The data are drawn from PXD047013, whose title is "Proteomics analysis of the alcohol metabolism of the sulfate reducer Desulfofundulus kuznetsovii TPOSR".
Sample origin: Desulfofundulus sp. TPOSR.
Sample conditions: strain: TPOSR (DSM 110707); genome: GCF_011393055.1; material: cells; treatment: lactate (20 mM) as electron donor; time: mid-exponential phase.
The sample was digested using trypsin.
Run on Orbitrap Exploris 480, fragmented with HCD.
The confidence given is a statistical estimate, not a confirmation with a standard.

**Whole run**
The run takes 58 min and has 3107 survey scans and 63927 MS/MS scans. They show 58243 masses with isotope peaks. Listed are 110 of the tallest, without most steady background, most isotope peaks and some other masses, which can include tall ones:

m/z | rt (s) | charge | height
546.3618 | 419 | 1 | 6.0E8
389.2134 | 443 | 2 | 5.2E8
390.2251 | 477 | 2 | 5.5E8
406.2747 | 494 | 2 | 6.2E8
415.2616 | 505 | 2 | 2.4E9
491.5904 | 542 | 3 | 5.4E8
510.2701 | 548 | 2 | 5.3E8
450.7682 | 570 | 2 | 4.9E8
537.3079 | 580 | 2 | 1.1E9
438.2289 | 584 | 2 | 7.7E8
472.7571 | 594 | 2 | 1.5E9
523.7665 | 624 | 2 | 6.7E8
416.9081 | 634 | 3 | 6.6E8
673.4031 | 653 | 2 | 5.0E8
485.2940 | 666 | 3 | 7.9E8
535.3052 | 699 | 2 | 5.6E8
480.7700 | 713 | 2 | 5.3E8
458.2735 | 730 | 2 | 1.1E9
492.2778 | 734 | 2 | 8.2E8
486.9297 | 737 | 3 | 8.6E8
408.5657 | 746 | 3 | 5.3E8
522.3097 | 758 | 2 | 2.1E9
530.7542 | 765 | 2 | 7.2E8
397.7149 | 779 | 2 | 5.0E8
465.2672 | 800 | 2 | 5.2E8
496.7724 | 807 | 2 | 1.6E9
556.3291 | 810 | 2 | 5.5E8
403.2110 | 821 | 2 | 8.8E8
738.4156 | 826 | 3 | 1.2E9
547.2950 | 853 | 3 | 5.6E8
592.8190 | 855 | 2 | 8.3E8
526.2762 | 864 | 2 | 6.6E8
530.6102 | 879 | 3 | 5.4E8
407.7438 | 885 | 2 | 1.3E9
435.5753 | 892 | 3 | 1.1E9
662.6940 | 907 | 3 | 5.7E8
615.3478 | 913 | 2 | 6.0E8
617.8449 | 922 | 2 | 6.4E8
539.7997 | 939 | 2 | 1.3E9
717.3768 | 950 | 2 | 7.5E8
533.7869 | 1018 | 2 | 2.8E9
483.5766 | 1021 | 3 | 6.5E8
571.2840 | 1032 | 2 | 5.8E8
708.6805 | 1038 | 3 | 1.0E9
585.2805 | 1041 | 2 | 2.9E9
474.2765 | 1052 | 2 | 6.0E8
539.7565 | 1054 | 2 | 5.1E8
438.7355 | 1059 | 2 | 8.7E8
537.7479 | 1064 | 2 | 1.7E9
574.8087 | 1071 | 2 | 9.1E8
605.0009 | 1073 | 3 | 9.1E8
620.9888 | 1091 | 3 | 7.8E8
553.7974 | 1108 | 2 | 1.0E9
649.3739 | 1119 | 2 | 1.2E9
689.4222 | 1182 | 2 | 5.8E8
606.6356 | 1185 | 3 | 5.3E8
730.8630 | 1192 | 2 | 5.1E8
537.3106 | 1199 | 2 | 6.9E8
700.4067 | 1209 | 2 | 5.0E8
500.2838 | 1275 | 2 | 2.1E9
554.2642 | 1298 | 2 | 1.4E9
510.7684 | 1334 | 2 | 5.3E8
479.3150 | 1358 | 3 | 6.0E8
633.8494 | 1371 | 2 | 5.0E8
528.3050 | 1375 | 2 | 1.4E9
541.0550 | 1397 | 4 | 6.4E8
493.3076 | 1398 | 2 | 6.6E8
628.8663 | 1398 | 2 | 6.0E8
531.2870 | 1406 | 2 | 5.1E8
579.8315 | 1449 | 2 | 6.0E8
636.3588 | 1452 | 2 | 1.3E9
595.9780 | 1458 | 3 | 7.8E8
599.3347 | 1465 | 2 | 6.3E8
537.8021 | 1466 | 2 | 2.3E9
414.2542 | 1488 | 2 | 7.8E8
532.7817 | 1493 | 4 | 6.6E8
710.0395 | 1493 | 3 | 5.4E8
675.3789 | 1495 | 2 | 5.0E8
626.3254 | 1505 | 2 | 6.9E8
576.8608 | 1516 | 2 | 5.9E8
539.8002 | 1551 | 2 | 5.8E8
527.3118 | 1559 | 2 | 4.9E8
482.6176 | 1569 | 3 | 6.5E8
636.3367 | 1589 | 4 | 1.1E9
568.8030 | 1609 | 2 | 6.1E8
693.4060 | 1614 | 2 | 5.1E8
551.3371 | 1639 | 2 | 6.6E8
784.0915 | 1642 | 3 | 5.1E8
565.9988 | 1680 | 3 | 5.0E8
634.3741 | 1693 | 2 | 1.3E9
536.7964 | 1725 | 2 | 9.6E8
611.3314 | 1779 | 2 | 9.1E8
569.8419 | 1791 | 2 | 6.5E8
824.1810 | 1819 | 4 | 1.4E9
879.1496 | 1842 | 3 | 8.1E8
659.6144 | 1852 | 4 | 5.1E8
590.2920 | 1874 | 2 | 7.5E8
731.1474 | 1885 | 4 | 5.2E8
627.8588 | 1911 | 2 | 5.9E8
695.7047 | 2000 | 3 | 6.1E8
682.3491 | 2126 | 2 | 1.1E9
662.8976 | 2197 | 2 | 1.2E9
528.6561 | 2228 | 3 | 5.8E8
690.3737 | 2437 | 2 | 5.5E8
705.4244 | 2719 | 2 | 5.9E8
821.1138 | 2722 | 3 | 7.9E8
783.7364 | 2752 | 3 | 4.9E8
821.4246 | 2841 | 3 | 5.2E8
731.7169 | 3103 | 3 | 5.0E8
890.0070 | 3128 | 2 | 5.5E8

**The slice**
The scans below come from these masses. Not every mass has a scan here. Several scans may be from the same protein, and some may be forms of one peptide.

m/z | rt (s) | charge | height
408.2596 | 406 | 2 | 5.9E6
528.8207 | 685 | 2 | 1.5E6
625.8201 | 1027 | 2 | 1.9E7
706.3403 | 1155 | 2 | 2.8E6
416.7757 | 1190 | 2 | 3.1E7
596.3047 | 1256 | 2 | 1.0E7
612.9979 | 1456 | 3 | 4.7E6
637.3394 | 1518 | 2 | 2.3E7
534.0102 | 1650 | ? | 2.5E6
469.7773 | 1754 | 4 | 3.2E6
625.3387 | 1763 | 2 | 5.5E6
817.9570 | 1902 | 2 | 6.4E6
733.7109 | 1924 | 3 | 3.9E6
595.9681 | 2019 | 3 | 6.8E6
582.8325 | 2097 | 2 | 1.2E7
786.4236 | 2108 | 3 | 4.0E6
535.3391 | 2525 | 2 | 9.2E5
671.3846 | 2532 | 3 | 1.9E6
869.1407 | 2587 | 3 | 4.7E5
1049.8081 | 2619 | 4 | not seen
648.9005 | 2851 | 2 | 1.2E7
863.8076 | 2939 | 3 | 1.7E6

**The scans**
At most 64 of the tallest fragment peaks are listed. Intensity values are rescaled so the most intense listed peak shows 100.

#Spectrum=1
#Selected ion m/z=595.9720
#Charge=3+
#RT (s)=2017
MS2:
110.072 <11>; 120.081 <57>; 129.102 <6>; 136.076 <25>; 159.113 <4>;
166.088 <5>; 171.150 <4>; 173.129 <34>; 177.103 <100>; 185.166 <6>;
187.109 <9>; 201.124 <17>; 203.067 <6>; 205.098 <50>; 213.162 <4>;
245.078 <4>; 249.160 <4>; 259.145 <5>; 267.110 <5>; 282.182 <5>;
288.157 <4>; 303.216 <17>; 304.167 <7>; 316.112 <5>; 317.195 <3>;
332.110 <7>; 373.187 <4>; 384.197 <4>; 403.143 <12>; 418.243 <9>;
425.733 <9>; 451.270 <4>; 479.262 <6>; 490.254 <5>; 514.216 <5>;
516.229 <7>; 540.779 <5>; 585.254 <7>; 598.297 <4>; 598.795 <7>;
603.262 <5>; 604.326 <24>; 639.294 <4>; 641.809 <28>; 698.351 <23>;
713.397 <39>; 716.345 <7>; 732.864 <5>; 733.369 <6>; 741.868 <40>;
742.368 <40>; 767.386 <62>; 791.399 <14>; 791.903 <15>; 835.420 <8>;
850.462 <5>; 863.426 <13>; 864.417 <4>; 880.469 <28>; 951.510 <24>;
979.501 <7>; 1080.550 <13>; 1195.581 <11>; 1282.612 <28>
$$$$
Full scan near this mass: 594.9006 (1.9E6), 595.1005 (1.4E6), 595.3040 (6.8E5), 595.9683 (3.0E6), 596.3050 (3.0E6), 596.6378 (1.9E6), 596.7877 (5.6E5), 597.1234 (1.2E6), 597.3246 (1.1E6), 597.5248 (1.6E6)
Ranking:
1. GFVSLSDEAIYWDRK (strong)
Peak labels:
ion	m/z
y_2	303.216
y_3	418.243
y_4	604.326
y_5	767.386
y_5 2+	384.197
y_6	880.469
y_7	951.510
y_8	1080.550
y_8 2+	540.779
y_9	1195.581
y_9 2+	598.297
y_10	1282.612
y_10 2+	641.809
y_11 2+	698.351
y_12 2+	741.868
y_13 2+	791.399
b_2	205.098
b_3	304.167
y_1-H2O	129.102
y_12-H2O 2+	732.864
b_4-H2O	373.187
a_2	177.103
internal VS-CO	159.113
internal SL-CO	173.129
internal VS	187.109
internal SL	201.124
internal SD	203.067
internal DE	245.078
internal SLS	288.157
internal SDE	332.110
imm F	120.081
imm Y	136.076
y_12-H2O 2+ 13C	733.369
y_12 2+ 13C	742.368
y_13 2+ 13C	791.903

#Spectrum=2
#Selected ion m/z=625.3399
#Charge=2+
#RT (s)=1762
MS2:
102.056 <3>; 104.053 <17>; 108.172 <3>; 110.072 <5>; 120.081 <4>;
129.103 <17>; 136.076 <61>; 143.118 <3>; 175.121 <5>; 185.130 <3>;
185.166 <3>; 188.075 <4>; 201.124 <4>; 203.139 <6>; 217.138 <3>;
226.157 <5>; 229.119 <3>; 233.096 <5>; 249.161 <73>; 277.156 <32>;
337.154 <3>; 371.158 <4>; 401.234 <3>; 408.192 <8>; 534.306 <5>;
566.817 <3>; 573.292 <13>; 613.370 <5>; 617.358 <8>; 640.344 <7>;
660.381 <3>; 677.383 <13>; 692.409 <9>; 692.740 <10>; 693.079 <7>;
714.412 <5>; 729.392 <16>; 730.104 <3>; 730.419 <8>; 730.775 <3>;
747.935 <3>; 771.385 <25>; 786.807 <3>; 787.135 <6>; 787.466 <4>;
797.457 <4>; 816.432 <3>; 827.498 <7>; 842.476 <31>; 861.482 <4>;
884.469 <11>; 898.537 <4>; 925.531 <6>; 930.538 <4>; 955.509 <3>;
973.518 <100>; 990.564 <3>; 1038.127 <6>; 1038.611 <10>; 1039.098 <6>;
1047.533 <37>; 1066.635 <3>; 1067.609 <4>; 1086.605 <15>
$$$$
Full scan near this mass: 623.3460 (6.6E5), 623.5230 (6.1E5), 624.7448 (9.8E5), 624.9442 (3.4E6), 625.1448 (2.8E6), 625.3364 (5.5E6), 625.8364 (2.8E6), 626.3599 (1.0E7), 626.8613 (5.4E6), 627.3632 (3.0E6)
Ranking:
1. YLMIRPGTDLA (very strong)
Peak labels:
ion	m/z
y_2	203.139
y_6	573.292
y_7	729.392
y_8	842.476
y_9	973.518
y_10	1086.605
b_2	277.156
b_3	408.192
b_5	677.383
b_9	1047.533
y_2-H2O	185.130
y_9-H2O	955.509
a_2	249.161
internal DL-CO	201.124
internal DL	229.119
internal PGTD	371.158
internal MIR	401.234
imm M	104.053
imm Y	136.076

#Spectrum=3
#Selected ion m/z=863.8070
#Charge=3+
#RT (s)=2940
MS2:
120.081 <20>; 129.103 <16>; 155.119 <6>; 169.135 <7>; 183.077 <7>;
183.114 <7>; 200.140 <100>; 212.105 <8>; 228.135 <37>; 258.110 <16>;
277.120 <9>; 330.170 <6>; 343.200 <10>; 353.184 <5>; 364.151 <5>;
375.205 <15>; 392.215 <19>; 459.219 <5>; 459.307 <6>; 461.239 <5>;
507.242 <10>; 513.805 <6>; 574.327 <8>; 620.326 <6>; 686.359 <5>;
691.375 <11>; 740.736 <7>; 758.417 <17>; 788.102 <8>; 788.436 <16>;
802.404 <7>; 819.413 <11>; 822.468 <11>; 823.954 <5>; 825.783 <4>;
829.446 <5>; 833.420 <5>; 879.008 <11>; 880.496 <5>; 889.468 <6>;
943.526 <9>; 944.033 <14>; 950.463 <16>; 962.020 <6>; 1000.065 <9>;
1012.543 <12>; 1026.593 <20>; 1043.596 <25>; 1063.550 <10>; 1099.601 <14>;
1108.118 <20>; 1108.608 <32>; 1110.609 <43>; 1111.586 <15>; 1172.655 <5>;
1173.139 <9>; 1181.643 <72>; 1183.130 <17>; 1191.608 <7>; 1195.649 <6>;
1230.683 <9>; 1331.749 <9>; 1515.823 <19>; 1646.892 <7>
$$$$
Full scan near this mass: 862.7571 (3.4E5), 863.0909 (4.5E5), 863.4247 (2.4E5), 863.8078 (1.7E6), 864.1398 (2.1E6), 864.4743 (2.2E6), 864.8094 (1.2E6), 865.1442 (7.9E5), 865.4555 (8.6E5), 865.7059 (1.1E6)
Ranking:
1. NIFESLELKPVKQLMQALDSGTK (very strong)
Peak labels:
ion	m/z
y_4	392.215
y_5	507.242
y_6	620.326
y_9	950.463
y_10	1063.550
y_11	1191.608
y_14	1515.823
y_14 2+	758.417
y_15 2+	822.468
y_16 2+	879.008
y_17 2+	943.526
y_18 2+	1000.065
y_19 2+	1043.596
y_20 2+	1108.118
y_21 2+	1181.643
y_21 3+	788.102
b_2	228.135
b_3	375.205
b_19 2+	1099.601
y_1-H2O	129.103
y_8-NH3	802.404
y_21-NH3 2+	1173.139
b_6-H2O	686.359
a_2	200.140
internal FE	277.120
internal ESL	330.170
internal FES	364.151
imm F	120.081
y_21 3+ 13C	788.436
y_17 2+ 13C	944.033
Probable co-eluting peptide: EAGLPVTYISEVTGFPEILDGRVK (3+, m/z 864.13): b_3 258.110, y_4 459.307, y_9 1026.593, y_11 1230.683

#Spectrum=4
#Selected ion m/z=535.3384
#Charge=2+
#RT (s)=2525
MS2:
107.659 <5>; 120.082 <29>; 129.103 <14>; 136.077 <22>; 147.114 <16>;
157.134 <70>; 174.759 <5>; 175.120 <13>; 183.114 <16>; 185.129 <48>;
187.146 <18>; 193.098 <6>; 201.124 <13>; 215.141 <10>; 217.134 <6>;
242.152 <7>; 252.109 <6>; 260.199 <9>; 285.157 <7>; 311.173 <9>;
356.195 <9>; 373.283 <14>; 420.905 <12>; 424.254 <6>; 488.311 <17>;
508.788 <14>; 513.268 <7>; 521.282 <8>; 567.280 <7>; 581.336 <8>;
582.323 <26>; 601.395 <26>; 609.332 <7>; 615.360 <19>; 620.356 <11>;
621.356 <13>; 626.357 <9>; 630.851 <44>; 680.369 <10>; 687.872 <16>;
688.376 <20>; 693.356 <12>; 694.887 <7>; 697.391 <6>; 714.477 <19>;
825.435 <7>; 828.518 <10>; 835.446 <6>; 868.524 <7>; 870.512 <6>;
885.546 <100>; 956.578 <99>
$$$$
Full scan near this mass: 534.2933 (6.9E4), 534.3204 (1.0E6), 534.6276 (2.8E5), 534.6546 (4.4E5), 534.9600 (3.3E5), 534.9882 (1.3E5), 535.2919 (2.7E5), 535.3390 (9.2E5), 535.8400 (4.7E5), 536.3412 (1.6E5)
Ranking:
1. IAGNLLDLLK (very strong)
Peak labels:
ion	m/z
y_1	147.114
y_2	260.199
y_3	373.283
y_4	488.311
y_5	601.395
y_6	714.477
y_7	828.518
y_8	885.546
y_9	956.578
b_2	185.129
b_3	242.152
b_4	356.195
b_7	697.391
y_1-H2O	129.103
y_8-NH3	868.524
b_7-NH3	680.369
a_2	157.134
internal GNL	285.157

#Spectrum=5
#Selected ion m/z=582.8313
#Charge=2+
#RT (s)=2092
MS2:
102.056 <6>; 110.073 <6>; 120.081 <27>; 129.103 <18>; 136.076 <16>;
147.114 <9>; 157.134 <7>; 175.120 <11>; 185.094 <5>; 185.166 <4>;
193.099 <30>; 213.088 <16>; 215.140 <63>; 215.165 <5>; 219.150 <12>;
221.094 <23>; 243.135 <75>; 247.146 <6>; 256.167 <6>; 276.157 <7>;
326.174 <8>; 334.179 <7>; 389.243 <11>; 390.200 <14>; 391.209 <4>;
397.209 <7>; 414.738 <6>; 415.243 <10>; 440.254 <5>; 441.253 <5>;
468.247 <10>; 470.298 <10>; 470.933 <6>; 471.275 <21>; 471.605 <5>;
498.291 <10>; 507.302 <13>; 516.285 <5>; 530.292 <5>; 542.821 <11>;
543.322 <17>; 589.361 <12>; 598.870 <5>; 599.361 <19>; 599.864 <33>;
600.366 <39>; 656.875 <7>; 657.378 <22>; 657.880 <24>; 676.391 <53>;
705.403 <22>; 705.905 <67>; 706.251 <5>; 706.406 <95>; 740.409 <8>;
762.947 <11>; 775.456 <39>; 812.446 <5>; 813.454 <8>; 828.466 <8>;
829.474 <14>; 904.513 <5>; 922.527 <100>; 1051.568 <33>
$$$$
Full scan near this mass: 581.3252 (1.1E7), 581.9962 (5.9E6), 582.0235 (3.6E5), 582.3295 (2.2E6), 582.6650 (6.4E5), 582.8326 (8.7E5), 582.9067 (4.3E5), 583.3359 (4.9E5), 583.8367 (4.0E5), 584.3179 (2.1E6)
Ranking:
1. IEFVSSLLEK (very strong)
Peak labels:
ion	m/z
y_1	147.114
y_2	276.157
y_3	389.243
y_5	589.361
y_6	676.391
y_7	775.456
y_8	922.527
y_9	1051.568
b_2	243.135
b_3	390.200
y_1-H2O	129.103
y_8-H2O	904.513
a_2	215.140
internal FVS	334.179
imm E	102.056
imm F	120.081

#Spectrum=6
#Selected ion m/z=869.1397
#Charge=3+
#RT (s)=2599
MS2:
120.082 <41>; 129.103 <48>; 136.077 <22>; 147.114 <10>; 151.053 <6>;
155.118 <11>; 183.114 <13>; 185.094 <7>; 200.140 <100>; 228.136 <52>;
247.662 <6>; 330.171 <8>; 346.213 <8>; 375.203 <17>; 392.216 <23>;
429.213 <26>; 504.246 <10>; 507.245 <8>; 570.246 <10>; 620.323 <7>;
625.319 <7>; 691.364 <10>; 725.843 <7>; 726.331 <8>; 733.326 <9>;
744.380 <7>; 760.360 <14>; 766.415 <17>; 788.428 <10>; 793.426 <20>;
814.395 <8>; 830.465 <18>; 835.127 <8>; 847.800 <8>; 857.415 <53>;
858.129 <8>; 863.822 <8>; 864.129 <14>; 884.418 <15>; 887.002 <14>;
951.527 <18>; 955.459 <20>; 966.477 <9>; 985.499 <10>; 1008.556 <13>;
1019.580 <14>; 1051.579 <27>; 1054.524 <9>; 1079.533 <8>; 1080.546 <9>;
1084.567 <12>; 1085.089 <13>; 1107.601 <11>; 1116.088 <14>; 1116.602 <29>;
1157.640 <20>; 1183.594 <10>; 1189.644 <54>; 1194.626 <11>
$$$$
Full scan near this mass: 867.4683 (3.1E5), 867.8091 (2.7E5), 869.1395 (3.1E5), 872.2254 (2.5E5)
Relative to scan 3, this peptide measures about 16.00 Da heavier. Shared peaks include that scan's b_2, b_3, y_4, y_5 and y_6. Shifted by that mass, divided by the ion's charge: scan 3's b_19 2+ to 1107.601, y_10 to 1079.533, y_14 2+ to 766.415, y_15 2+ to 830.465, y_16 2+ to 887.002.
Ranking:
1. NIFESLELKPVKQLM(+15.99)QALDSGTK (very strong)
Peak labels:
ion	m/z
y_1	147.114
y_4	392.216
y_5	507.245
y_6	620.323
y_7	691.364
y_10	1079.533
y_14 2+	766.415
y_15 2+	830.465
y_16 2+	887.002
y_17 2+	951.527
y_19 2+	1051.579
y_21 2+	1189.644
y_21 3+	793.426
b_2	228.136
b_3	375.203
b_4	504.246
b_19 2+	1107.601
y_1-H2O	129.103
y_19-CH4SO 2+	1019.580
y_21-CH4SO 2+	1157.640
a_2	200.140
imm F	120.082
y_10 13C	1080.546

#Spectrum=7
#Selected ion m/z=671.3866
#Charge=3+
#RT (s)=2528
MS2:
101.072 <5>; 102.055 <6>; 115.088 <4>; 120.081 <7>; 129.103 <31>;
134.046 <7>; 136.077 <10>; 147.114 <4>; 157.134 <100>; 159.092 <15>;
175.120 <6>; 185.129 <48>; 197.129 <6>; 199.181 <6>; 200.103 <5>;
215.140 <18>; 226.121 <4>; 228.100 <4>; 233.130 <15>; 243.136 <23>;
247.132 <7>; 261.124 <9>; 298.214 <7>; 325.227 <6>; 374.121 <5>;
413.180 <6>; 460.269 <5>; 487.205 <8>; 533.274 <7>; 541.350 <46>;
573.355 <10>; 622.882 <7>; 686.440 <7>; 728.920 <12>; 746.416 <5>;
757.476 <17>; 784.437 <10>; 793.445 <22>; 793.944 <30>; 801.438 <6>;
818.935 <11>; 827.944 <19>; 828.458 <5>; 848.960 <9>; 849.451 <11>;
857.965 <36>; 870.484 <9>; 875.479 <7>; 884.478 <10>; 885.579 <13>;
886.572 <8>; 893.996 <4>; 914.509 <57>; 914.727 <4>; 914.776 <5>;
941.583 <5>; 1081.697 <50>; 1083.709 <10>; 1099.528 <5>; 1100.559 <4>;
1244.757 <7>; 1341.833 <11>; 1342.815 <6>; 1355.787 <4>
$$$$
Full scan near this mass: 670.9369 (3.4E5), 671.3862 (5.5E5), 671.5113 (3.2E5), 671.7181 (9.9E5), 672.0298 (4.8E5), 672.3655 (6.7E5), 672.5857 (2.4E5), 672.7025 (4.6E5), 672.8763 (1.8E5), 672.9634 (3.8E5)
Ranking:
1. AILEEDPYPVKALLVWR (strong)
Peak labels:
ion	m/z
y_1	175.120
y_3	460.269
y_4	573.355
y_5	686.440
y_6	757.476
y_7	885.579
y_9	1081.697
y_9 2+	541.350
y_10	1244.757
y_10 2+	622.882
y_12 2+	728.920
y_13 2+	793.445
y_14 2+	857.965
y_15 2+	914.509
b_2	185.129
b_3	298.214
y_13-H2O 2+	784.437
y_14-H2O 2+	848.960
y_14-NH3 2+	849.451
a_2	157.134
internal PV	197.129
internal LE-CO	215.140
internal PY-CO	233.130
internal LE	243.136
internal PY	261.124
internal PVK	325.227
internal EED	374.121
internal LEED	487.205
imm E	102.055
imm Y	136.077
imm W	159.092
y_13 2+ 13C	793.944

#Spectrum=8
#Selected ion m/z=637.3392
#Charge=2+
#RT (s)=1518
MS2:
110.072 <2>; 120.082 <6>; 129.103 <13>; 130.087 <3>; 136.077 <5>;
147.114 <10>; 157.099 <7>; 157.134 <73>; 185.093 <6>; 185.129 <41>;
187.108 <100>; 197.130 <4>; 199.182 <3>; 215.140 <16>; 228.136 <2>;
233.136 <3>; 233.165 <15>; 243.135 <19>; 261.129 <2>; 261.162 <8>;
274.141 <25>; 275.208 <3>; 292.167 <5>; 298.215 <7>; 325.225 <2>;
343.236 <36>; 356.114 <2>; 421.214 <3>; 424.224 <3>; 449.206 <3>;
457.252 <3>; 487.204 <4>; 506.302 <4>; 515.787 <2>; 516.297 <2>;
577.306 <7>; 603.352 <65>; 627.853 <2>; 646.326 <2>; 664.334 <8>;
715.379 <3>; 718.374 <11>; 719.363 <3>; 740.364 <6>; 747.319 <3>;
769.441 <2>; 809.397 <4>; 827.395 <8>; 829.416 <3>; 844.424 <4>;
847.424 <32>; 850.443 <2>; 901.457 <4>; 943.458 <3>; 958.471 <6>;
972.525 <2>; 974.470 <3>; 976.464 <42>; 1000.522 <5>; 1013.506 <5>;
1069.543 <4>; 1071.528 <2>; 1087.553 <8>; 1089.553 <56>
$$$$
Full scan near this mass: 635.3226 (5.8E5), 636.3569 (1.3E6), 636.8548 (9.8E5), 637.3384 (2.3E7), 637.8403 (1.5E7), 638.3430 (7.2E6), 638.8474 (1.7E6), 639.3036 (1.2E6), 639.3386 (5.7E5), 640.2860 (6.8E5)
Ranking:
1. AILEEDPYPVK (very strong)
Peak labels:
ion	m/z
y_1	147.114
y_3	343.236
y_4	506.302
y_5	603.352
y_6	718.374
y_7	847.424
y_8	976.464
y_9	1089.553
b_2	185.129
b_3	298.215
y_1-H2O	129.103
y_1-NH3	130.087
y_3-H2O	325.225
y_7-H2O	829.416
a_2	157.134
internal PV	197.130
internal LE-CO	215.140
internal LE	243.135
internal LEED	487.204
imm Y	136.077

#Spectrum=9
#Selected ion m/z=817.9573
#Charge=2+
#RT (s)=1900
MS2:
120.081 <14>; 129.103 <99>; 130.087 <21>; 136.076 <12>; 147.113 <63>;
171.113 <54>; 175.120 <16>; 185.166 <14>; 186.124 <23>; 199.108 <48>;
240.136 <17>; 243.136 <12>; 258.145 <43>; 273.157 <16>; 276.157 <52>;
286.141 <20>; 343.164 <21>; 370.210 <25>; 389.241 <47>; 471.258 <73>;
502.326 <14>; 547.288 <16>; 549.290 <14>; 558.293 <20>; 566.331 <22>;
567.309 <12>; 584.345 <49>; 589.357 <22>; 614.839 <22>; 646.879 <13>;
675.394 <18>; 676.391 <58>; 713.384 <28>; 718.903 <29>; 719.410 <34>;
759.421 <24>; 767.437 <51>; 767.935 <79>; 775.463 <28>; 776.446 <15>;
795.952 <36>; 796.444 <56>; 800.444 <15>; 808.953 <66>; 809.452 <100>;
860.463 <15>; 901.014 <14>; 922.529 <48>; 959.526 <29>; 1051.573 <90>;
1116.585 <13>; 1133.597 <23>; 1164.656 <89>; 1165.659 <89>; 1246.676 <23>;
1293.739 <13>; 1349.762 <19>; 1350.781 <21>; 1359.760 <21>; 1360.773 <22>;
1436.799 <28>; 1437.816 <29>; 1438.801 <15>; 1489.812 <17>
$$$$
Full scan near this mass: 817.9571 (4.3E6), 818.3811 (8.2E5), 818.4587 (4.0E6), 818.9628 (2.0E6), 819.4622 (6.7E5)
Compared with scan 5, the neutral mass is about 470.25 Da heavier. The peaks in common include that scan's y_1, y_2, y_3, y_5, y_6, y_7, y_8 and y_9. Moved by the same mass: that scan's b_2 to 713.384 (b_7 here), b_3 to 860.463 (b_8 here).
Ranking:
1. TPSGKIEFVSSLLEK (very strong)
Peak labels:
ion	m/z
y_1	147.113
y_2	276.157
y_3	389.241
y_4	502.326
y_5	589.357
y_6	676.391
y_7	775.463
y_8	922.529
y_9	1051.573
y_10	1164.656
y_11 2+	646.879
y_12	1349.762
y_12 2+	675.394
y_13	1436.799
y_13 2+	718.903
y_14 2+	767.437
b_2	199.108
b_3	286.141
b_4	343.164
b_5	471.258
b_6	584.345
b_7	713.384
b_8	860.463
b_9	959.526
b_11	1133.597
b_12	1246.676
b_13	1359.760
y_1-H2O	129.103
y_1-NH3	130.087
b_6-H2O	566.331
b_6-NH3	567.309
b_11-H2O 2+	558.293
b_12-H2O 2+	614.839
a_2	171.113
a_3	258.145
prec-H2O 2+	808.953
prec-NH3 2+	809.452
internal GK	186.124
internal IE	243.136
internal SGK	273.157
internal PSGK	370.210
imm F	120.081
y_13 2+ 13C	719.410
y_14 2+ 13C	767.935
y_10 13C	1165.659
b_13 13C	1360.773

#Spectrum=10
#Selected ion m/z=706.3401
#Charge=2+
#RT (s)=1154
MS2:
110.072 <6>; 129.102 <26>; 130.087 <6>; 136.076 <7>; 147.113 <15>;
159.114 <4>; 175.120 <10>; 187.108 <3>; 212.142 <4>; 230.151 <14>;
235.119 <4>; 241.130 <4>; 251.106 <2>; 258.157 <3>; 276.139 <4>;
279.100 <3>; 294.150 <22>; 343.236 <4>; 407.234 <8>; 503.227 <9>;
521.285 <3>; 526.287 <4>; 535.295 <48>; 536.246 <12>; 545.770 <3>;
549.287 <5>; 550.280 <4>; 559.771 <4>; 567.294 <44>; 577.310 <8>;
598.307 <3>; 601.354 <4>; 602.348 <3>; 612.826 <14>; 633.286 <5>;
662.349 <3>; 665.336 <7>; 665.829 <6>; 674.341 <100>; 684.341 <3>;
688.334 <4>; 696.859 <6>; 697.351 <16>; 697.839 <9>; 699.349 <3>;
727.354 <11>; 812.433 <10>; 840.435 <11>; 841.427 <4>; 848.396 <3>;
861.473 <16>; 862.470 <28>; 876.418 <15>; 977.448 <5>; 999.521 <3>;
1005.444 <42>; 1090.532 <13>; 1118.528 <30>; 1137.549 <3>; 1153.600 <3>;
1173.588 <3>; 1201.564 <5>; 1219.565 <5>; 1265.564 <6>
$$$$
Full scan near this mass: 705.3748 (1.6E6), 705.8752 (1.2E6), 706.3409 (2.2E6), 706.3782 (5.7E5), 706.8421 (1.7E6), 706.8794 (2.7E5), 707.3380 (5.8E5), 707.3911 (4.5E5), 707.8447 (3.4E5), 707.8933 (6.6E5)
Ranking:
1. YDTRPGWEIM(+15.99)K (very strong)
Peak labels:
ion	m/z
y_1	147.113
y_2	294.150
y_3	407.234
y_9 2+	567.294
b_2	279.100
b_4	536.246
b_8	1005.444
b_8 2+	503.227
b_9	1118.528
b_9 2+	559.771
b_10	1265.564
b_10 2+	633.286
y_1-H2O	129.102
y_1-NH3	130.087
y_2-CH4SO	230.151
y_2-H2O	276.139
y_3-CH4SO	343.236
y_7-CH4SO	812.433
y_9-CH4SO 2+	535.295
b_10-CH4SO	1201.564
a_2	251.106
a_8	977.448
a_9	1090.532
prec-CH4SO 2+	674.341
imm Y	136.076

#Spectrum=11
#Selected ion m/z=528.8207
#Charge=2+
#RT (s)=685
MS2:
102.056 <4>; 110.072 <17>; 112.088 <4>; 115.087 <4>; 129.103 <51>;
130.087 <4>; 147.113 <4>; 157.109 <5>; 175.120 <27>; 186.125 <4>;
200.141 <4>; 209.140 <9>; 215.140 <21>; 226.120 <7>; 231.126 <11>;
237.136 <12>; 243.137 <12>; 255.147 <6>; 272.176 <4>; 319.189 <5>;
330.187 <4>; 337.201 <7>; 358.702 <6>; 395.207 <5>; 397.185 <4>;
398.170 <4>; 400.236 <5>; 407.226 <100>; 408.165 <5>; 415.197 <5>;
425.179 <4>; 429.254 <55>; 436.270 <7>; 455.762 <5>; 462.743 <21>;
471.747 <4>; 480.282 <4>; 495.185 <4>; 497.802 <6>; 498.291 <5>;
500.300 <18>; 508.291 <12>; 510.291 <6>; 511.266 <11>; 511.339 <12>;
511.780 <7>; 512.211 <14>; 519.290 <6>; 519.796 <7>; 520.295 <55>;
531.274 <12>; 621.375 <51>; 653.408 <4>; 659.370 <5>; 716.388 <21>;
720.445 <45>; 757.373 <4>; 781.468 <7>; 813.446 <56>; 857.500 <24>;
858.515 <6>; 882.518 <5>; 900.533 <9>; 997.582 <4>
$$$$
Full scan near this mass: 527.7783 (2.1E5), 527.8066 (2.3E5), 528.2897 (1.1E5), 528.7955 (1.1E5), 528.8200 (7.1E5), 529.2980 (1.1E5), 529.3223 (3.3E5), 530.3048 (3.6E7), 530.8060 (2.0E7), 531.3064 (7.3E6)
Ranking:
1. AKHVILYGR (very strong)
Peak labels:
ion	m/z
y_1	175.120
y_3	395.207
y_4	508.291
y_5	621.375
y_6	720.445
y_7	857.500
y_7 2+	429.254
b_2	200.141
b_3	337.201
b_4	436.270
b_8	882.518
y_1-H2O	157.109
b_3-H2O	319.189
imm H	110.072
imm R-NH3	112.088

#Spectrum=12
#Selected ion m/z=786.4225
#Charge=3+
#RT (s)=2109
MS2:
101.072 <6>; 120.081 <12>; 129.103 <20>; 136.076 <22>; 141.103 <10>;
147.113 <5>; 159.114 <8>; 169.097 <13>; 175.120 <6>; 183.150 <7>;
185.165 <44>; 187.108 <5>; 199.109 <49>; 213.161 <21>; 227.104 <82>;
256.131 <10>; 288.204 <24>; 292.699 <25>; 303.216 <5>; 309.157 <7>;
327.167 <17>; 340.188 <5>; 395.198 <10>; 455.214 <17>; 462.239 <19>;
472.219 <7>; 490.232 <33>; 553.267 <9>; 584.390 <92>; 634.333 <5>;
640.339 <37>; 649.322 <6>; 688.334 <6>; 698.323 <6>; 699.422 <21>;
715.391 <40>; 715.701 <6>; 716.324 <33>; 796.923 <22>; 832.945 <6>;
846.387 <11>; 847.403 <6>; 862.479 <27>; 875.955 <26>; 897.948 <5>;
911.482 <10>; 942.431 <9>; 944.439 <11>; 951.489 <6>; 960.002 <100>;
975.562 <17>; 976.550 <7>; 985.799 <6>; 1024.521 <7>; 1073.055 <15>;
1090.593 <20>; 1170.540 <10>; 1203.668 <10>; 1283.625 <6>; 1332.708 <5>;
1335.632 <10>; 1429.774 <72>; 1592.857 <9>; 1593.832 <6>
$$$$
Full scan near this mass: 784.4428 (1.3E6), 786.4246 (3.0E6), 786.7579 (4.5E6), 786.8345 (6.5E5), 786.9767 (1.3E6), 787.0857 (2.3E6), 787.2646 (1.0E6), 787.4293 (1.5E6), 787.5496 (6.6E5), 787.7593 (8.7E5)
Ranking:
1. VLPEPASAYPELDLYDPAIRK (very strong)
Peak labels:
ion	m/z
y_1	147.113
y_2	303.216
y_5	584.390
y_5 2+	292.699
y_6	699.422
y_7	862.479
y_8	975.562
y_9	1090.593
y_10	1203.668
y_11	1332.708
y_12	1429.774
y_12 2+	715.391
y_13	1592.857
y_13 2+	796.923
y_15 2+	875.955
y_16 2+	911.482
y_17 2+	960.002
y_18 2+	1024.521
y_19 2+	1073.055
y_19 3+	715.701
b_2	213.161
y_1-H2O	129.103
y_17-NH3 2+	951.489
a_2	185.165
internal PA-CO	141.103
internal PA	169.097
internal PE-CO	199.109
internal PE	227.104
internal PAS	256.131
internal PASA	327.167
internal LPE	340.188
internal PELD	455.214
internal PASAY	490.232
internal PEPASA	553.267
imm Y	136.076

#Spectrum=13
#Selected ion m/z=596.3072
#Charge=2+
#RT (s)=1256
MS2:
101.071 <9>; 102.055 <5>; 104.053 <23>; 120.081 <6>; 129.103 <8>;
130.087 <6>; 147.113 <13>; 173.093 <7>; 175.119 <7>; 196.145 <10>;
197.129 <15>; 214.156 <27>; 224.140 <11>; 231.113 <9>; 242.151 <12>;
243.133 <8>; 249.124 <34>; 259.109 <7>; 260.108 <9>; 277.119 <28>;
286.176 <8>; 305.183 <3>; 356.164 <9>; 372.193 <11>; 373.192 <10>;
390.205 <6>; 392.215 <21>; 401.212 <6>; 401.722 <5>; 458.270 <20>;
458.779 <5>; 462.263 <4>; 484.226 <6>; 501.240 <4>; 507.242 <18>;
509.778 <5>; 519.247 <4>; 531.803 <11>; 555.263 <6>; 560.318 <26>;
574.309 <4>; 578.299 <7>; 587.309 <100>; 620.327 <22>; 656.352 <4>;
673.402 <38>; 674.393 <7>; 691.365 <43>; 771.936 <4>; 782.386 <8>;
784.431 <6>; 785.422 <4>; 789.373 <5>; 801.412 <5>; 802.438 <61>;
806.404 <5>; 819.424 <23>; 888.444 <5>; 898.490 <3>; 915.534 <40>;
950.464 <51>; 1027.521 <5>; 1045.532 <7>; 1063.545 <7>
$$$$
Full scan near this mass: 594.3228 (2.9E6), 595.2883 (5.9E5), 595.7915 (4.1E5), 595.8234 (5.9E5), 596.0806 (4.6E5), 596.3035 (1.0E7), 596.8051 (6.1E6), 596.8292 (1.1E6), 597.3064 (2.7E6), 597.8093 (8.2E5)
Compared with scan 3, this peptide measures about 1397.80 Da lighter. Recurring here: scan 3's y_4, y_5, y_6, y_9 and y_10.
Ranking:
1. QLMQALDSGTK (very strong)
Peak labels:
ion	m/z
y_1	147.113
y_3	305.183
y_4	392.215
y_5	507.242
y_6	620.327
y_7	691.365
y_8	819.424
y_9	950.464
y_10	1063.545
b_2	242.151
b_3	373.192
y_1-H2O	129.103
y_1-NH3	130.087
y_8-H2O	801.412
y_8-H2O 2+	401.212
y_10-H2O	1045.532
b_2-H2O	224.140
b_3-NH3	356.164
b_4-NH3	484.226
b_5-NH3	555.263
b_7-H2O	782.386
a_1	101.071
a_2	214.156
internal MQ	260.108
imm M	104.053

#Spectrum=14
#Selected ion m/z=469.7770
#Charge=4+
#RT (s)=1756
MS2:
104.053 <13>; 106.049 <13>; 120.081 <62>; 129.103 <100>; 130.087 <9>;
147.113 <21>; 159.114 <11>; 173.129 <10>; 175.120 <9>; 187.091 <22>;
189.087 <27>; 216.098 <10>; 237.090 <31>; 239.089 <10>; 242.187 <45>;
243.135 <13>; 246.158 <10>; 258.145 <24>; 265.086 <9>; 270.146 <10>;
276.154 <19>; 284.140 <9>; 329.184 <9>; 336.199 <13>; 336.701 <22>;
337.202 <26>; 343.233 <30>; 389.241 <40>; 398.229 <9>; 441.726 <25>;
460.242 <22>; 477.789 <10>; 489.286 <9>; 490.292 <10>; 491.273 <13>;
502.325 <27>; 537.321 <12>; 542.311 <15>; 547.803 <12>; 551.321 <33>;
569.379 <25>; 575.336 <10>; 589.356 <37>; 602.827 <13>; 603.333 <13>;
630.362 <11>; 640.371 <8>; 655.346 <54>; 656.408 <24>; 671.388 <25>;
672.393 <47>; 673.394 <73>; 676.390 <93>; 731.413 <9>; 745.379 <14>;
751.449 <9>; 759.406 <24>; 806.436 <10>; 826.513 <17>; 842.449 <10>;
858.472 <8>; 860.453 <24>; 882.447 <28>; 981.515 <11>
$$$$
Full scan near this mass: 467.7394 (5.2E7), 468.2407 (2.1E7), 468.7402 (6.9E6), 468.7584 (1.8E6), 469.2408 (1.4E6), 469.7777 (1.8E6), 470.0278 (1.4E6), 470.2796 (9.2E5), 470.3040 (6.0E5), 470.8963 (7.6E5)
Compared with scan 9, the neutral mass is about 241.18 Da heavier. Recurring here: that scan's y_1, y_2, y_3, y_4, y_5 and y_6.
Ranking:
1. LKTPSGKIEFVSSLLEK (very strong)
Peak labels:
ion	m/z
y_1	147.113
y_2	276.154
y_3	389.241
y_4	502.325
y_5	589.356
y_6	676.390
b_2	242.187
b_3	343.233
b_9 2+	477.789
b_10 2+	551.321
y_1-H2O	129.103
y_1-NH3	130.087
y_2-H2O	258.145
b_10-H2O 2+	542.311
imm F	120.081

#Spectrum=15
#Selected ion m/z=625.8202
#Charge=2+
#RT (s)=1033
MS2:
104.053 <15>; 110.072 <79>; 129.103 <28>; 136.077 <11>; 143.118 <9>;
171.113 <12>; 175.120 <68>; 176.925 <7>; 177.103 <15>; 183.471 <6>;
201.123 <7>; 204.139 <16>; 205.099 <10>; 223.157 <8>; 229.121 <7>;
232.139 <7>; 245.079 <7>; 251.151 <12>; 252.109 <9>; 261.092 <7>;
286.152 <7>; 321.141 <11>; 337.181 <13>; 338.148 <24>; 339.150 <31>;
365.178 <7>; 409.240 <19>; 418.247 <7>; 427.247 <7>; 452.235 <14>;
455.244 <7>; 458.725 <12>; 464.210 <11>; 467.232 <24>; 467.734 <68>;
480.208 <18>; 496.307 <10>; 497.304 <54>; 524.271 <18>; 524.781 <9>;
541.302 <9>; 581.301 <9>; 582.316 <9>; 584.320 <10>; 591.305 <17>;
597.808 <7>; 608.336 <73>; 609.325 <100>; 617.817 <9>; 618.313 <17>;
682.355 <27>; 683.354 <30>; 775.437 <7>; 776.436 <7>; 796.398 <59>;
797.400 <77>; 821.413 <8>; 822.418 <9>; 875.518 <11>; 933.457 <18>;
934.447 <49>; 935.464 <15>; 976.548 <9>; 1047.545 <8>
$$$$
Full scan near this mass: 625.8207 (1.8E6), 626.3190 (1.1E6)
Ranking:
1. GFLHNTYTAAR (very strong)
Peak labels:
ion	m/z
y_1	175.120
y_4	418.247
y_5	581.301
y_6	682.355
y_7	796.398
y_8	933.457
y_8 2+	467.232
b_2	205.099
b_4	455.244
b_8	934.447
b_8-H2O 2+	458.725
a_2	177.103
a_4	427.247
internal NTYT	480.208
imm H	110.072
imm Y	136.077

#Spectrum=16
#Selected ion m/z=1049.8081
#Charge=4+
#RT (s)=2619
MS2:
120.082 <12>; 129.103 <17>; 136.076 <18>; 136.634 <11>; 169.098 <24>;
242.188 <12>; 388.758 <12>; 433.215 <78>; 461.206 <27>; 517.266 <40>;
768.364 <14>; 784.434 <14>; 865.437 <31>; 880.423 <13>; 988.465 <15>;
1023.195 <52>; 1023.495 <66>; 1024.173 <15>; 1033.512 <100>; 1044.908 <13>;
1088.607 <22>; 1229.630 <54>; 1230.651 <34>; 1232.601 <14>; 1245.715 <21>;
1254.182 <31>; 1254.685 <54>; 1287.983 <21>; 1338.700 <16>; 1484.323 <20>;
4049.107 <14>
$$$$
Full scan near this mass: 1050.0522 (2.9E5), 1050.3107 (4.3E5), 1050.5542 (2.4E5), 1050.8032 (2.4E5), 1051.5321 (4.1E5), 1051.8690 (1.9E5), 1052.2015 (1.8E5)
Ranking:
1. LKTPSGKIEFVSSLLEKNGFPSFPAYEPVPAPPEGYFR (weak)
Peak labels:
ion	m/z
y_6	768.364
y_7	865.437
y_7 2+	433.215
y_9	1033.512
y_9 2+	517.266
y_11	1229.630
b_2	242.188
b_20 2+	1088.607
b_23 2+	1254.182
internal PA	169.098
internal PAYE	461.206
imm F	120.082
imm Y	136.076
b_23 2+ 13C	1254.685

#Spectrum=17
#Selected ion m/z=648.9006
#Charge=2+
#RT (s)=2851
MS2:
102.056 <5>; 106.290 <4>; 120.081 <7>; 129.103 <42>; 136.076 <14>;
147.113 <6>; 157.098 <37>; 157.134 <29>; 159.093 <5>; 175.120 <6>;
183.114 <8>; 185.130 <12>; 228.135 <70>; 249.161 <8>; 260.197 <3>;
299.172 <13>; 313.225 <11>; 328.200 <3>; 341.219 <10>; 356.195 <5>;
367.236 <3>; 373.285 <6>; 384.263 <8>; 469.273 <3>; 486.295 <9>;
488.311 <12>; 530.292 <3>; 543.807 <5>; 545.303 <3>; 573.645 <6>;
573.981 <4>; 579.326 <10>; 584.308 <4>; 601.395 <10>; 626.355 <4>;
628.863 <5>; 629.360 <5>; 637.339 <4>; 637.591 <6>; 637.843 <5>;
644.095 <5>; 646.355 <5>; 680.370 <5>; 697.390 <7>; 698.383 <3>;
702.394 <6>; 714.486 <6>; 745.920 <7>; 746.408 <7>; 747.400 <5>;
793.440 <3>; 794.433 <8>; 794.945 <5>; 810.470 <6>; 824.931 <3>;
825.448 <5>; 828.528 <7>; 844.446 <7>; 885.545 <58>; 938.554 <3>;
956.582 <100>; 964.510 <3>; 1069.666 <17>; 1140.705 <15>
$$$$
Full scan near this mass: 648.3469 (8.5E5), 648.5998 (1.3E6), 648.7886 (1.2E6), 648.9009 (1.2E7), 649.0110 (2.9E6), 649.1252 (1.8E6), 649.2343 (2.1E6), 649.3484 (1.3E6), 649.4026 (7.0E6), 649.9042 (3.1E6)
Against scan 4, the neutral mass is about 227.12 Da heavier. Recurring here: scan 4's y_2, y_3, y_4, y_5, y_6, y_7, y_8 and y_9.
Ranking:
1. GVAIAGNLLDLLK (very strong)
Peak labels:
ion	m/z
y_1	147.113
y_2	260.197
y_3	373.285
y_4	488.311
y_5	601.395
y_6	714.486
y_7	828.528
y_8	885.545
y_9	956.582
y_10	1069.666
y_11	1140.705
b_2	157.098
b_3	228.135
b_4	341.219
a_2	129.103
a_4	313.225
internal AI-CO	157.134
internal AI	185.130
internal IAGN	356.195

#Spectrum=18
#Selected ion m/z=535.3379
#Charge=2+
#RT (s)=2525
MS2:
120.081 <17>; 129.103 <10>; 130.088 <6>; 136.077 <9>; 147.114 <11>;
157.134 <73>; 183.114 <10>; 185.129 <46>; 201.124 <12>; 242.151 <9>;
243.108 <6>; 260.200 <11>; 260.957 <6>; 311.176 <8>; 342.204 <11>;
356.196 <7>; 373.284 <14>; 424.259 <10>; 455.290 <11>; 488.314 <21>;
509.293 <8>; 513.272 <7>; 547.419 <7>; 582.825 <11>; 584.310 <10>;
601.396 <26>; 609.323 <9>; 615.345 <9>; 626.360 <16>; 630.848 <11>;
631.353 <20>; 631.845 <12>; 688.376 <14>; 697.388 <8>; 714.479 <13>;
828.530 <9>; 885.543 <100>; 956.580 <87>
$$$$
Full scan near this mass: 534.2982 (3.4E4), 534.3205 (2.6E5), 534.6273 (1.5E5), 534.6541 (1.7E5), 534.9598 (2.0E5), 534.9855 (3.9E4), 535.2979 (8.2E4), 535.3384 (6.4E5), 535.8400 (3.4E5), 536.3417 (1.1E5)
Same precursor as scan 4 and at about the same time. The peaks in common include that scan's y_2, y_3, y_4, y_5, y_6, y_7, y_8 and y_9.
Ranking:
1. IAGNLLDLLK (very strong)
Peak labels:
ion	m/z
y_1	147.114
y_2	260.200
y_3	373.284
y_4	488.314
y_5	601.396
y_6	714.479
y_7	828.530
y_8	885.543
y_9	956.580
b_2	185.129
b_3	242.151
b_4	356.196
b_7	697.388
y_1-H2O	129.103
y_1-NH3	130.088
a_2	157.134
internal AGN	243.108
internal LLD	342.204
internal LLDL	455.290

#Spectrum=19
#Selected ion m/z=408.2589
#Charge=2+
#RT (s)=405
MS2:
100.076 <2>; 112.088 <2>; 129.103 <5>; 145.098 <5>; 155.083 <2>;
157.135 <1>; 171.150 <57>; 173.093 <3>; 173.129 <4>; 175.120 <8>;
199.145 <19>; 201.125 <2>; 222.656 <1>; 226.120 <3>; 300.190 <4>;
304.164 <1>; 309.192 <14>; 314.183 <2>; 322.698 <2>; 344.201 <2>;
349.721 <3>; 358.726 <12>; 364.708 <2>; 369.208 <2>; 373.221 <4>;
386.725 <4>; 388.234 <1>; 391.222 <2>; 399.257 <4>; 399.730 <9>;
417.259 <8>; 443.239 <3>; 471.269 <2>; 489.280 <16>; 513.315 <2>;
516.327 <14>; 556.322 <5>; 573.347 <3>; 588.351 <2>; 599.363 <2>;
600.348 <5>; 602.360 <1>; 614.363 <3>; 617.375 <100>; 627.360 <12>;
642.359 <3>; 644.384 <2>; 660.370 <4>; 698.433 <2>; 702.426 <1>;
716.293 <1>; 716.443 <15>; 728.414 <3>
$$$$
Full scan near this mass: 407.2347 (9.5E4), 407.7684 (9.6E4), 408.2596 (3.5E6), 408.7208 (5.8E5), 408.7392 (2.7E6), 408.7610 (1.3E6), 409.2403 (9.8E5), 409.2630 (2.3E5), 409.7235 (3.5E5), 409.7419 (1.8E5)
Ranking:
1. VVTVNRK (very strong)
Peak labels:
ion	m/z
y_3	417.259
y_4	516.327
y_5	617.375
y_5 2+	309.192
y_6	716.443
y_6 2+	358.726
b_2	199.145
b_3	300.190
b_4	399.257
y_1-H2O	129.103
y_5-H2O	599.363
y_5-NH3	600.348
y_6-H2O	698.433
y_6-H2O 2+	349.721
a_2	171.150
internal VT-CO	173.129
internal VT	201.125
internal TVNR	471.269
imm R-NH3	112.088

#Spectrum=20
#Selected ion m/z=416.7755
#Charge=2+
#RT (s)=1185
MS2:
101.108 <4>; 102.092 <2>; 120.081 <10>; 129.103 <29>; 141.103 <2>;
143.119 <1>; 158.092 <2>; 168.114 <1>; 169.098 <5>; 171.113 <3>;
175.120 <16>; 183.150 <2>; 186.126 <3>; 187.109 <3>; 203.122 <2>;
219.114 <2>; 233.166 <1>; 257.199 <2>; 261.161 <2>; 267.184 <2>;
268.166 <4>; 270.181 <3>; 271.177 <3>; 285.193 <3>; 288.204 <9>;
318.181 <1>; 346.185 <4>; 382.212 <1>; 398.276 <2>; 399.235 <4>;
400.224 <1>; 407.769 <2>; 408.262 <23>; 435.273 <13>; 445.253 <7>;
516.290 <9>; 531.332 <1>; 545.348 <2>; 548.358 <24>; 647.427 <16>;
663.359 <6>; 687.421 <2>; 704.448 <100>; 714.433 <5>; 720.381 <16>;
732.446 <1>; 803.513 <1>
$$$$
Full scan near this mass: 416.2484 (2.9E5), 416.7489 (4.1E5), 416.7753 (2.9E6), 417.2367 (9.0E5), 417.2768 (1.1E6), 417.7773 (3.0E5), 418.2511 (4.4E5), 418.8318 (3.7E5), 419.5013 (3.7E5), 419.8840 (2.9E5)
Ranking:
1. GVKIIFR (weak)
Peak labels:
ion	m/z
y_1	175.120
y_3	435.273
y_4	548.358
b_3	285.193
b_4	398.276
y_1-NH3	158.092
y_4-NH3	531.332
b_3-H2O	267.184
b_3-NH3	268.166
a_2	129.103
a_3	257.199
prec-H2O 2+	407.769
prec-NH3 2+	408.262
imm K	101.108
imm F	120.081

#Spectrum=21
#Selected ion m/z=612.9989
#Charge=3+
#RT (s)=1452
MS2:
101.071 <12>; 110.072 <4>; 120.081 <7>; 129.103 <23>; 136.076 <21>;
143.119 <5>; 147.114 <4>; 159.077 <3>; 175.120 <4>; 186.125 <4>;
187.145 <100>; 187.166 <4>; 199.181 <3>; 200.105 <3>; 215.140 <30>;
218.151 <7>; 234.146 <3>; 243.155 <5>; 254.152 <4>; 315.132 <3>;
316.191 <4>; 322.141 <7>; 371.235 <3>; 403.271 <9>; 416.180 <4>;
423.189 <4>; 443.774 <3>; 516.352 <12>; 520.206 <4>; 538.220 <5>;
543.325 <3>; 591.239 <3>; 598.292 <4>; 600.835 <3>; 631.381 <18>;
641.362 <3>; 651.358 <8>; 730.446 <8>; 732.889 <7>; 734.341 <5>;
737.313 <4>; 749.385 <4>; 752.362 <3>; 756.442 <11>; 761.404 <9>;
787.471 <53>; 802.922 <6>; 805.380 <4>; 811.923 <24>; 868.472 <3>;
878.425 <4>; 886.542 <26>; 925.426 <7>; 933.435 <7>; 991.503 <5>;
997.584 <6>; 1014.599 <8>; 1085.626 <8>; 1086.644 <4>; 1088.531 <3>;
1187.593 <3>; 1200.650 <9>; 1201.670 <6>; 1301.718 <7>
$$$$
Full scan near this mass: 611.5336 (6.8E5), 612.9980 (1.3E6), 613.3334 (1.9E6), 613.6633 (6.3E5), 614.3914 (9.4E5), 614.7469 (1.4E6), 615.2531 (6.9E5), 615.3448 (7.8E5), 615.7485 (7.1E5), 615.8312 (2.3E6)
Ranking: not identified

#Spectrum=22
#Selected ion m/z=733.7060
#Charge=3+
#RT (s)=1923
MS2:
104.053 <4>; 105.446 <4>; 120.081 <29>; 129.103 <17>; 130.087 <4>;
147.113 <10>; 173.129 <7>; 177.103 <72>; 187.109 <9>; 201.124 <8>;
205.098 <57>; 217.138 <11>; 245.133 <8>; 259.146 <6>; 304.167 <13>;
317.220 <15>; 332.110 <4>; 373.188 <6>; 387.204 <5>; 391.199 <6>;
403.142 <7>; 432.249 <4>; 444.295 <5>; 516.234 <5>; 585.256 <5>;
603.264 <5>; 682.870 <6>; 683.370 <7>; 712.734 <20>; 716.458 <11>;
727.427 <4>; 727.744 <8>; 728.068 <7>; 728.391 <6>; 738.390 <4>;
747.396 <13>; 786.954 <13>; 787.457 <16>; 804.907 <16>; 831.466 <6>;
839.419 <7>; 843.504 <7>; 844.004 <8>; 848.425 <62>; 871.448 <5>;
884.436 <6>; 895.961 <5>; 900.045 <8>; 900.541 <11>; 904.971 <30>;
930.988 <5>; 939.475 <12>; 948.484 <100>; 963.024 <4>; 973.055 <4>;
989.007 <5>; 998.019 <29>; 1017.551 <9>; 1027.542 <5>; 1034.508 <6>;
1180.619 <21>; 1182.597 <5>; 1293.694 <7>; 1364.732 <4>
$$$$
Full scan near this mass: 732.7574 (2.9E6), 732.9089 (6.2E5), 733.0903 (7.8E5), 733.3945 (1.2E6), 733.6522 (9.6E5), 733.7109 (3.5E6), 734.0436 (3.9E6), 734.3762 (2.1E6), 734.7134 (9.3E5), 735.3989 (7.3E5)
Relative to scan 1, the neutral mass is about 413.20 Da heavier. Shared peaks include scan 1's b_2 and b_3. Moved by the same mass, divided by the ion's charge: that scan's y_6 to 1293.694 (y_10 here), y_7 to 1364.732 (y_11 here), y_8 2+ to 747.396 (y_12 2+ here), y_9 2+ to 804.907 (y_13 2+ here), y_10 2+ to 848.425 (y_14 2+ here).
Ranking:
1. GFVSLSDEAIYWDRKDGIK (strong)
Peak labels:
ion	m/z
y_1	147.113
y_3	317.220
y_4	432.249
y_7	831.466
y_8	1017.551
y_9	1180.619
y_10	1293.694
y_11	1364.732
y_11 2+	682.870
y_12 2+	747.396
y_13 2+	804.907
y_14 2+	848.425
y_15 2+	904.971
y_16 2+	948.484
y_17 2+	998.019
b_2	205.098
b_3	304.167
b_4	391.199
b_15 2+	884.436
y_1-H2O	129.103
y_1-NH3	130.087
y_12-H2O 2+	738.390
y_14-H2O 2+	839.419
y_15-H2O 2+	895.961
y_16-H2O 2+	939.475
y_17-H2O 2+	989.007
b_4-H2O	373.188
a_2	177.103
internal SL-CO	173.129
internal VS	187.109
internal SL	201.124
internal SDE	332.110
imm F	120.081
y_11 2+ 13C	683.370

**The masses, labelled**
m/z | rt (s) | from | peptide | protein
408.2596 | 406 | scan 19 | VVTVNRK | smpB
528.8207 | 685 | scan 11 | AKHVILYGR | Thiosulfate reductase / polysulfide reductase chain A (A0A1M6AHT1)
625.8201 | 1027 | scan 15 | GFLHNTYTAAR | PmbA protein (A0A1M6GI57)
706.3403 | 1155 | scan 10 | YDTRPGWEIM(+15.99)K | Thiosulfate reductase / polysulfide reductase chain A (A0A1M6AHT1)
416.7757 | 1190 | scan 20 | GVKIIFR (only a guess) | -
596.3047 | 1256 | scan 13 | QLMQALDSGTK | Thiosulfate reductase / polysulfide reductase chain A (A0A1M6AHT1)
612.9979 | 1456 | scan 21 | not assigned | -
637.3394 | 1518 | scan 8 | AILEEDPYPVK | Thiosulfate reductase / polysulfide reductase chain A (A0A1M6AHT1)
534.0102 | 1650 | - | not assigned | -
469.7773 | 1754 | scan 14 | LKTPSGKIEFVSSLLEK | Thiosulfate reductase / polysulfide reductase chain A (A0A1M6AHT1)
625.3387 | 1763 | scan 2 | YLMIRPGTDLA | Thiosulfate reductase / polysulfide reductase chain A (A0A1M6AHT1)
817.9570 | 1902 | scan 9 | TPSGKIEFVSSLLEK | Thiosulfate reductase / polysulfide reductase chain A (A0A1M6AHT1)
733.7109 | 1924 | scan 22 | GFVSLSDEAIYWDRKDGIK | Thiosulfate reductase / polysulfide reductase chain A (A0A1M6AHT1)
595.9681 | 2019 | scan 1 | GFVSLSDEAIYWDRK | Thiosulfate reductase / polysulfide reductase chain A (A0A1M6AHT1)
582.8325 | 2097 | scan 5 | IEFVSSLLEK | Thiosulfate reductase / polysulfide reductase chain A (A0A1M6AHT1)
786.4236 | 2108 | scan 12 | VLPEPASAYPELDLYDPAIRK | PmbA protein (A0A1M6GI57)
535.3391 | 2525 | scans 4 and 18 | IAGNLLDLLK | PmbA protein (A0A1M6GI57)
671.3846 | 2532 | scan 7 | AILEEDPYPVKALLVWR | Thiosulfate reductase / polysulfide reductase chain A (A0A1M6AHT1)
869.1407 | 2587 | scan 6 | NIFESLELKPVKQLM(+15.99)QALDSGTK | Thiosulfate reductase / polysulfide reductase chain A (A0A1M6AHT1)
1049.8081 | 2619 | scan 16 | LKTPSGKIEFVSSLLEKNGFPSFPAYEPVPAPPEGYFR (uncertain) | Thiosulfate reductase / polysulfide reductase chain A (A0A1M6AHT1), if the peptide is right
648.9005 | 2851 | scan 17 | GVAIAGNLLDLLK | PmbA protein (A0A1M6GI57)
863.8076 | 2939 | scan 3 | NIFESLELKPVKQLMQALDSGTK | Thiosulfate reductase / polysulfide reductase chain A (A0A1M6AHT1)

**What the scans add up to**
- Scans 1, 2, 3, 5, 6, 7, 8, 9, 10, 11, 13, 14 and 22: 12 peptides of Thiosulfate reductase / polysulfide reductase chain A (SAMN02745219_00144, A0A1M6AHT1, Desulfofundulus thermosubterraneus). These scans cover residues 160-191, 209-219, 377-393, 467-477 and 516-551 of its 694 residues. Scan 16 may belong here too.
- Scans 4, 12, 15, 17 and 18: 4 peptides of PmbA protein (SAMN02745219_01742, A0A1M6GI57, Desulfofundulus thermosubterraneus). These scans cover residues 97-117, 311-321 and 404-416 of its 446 residues.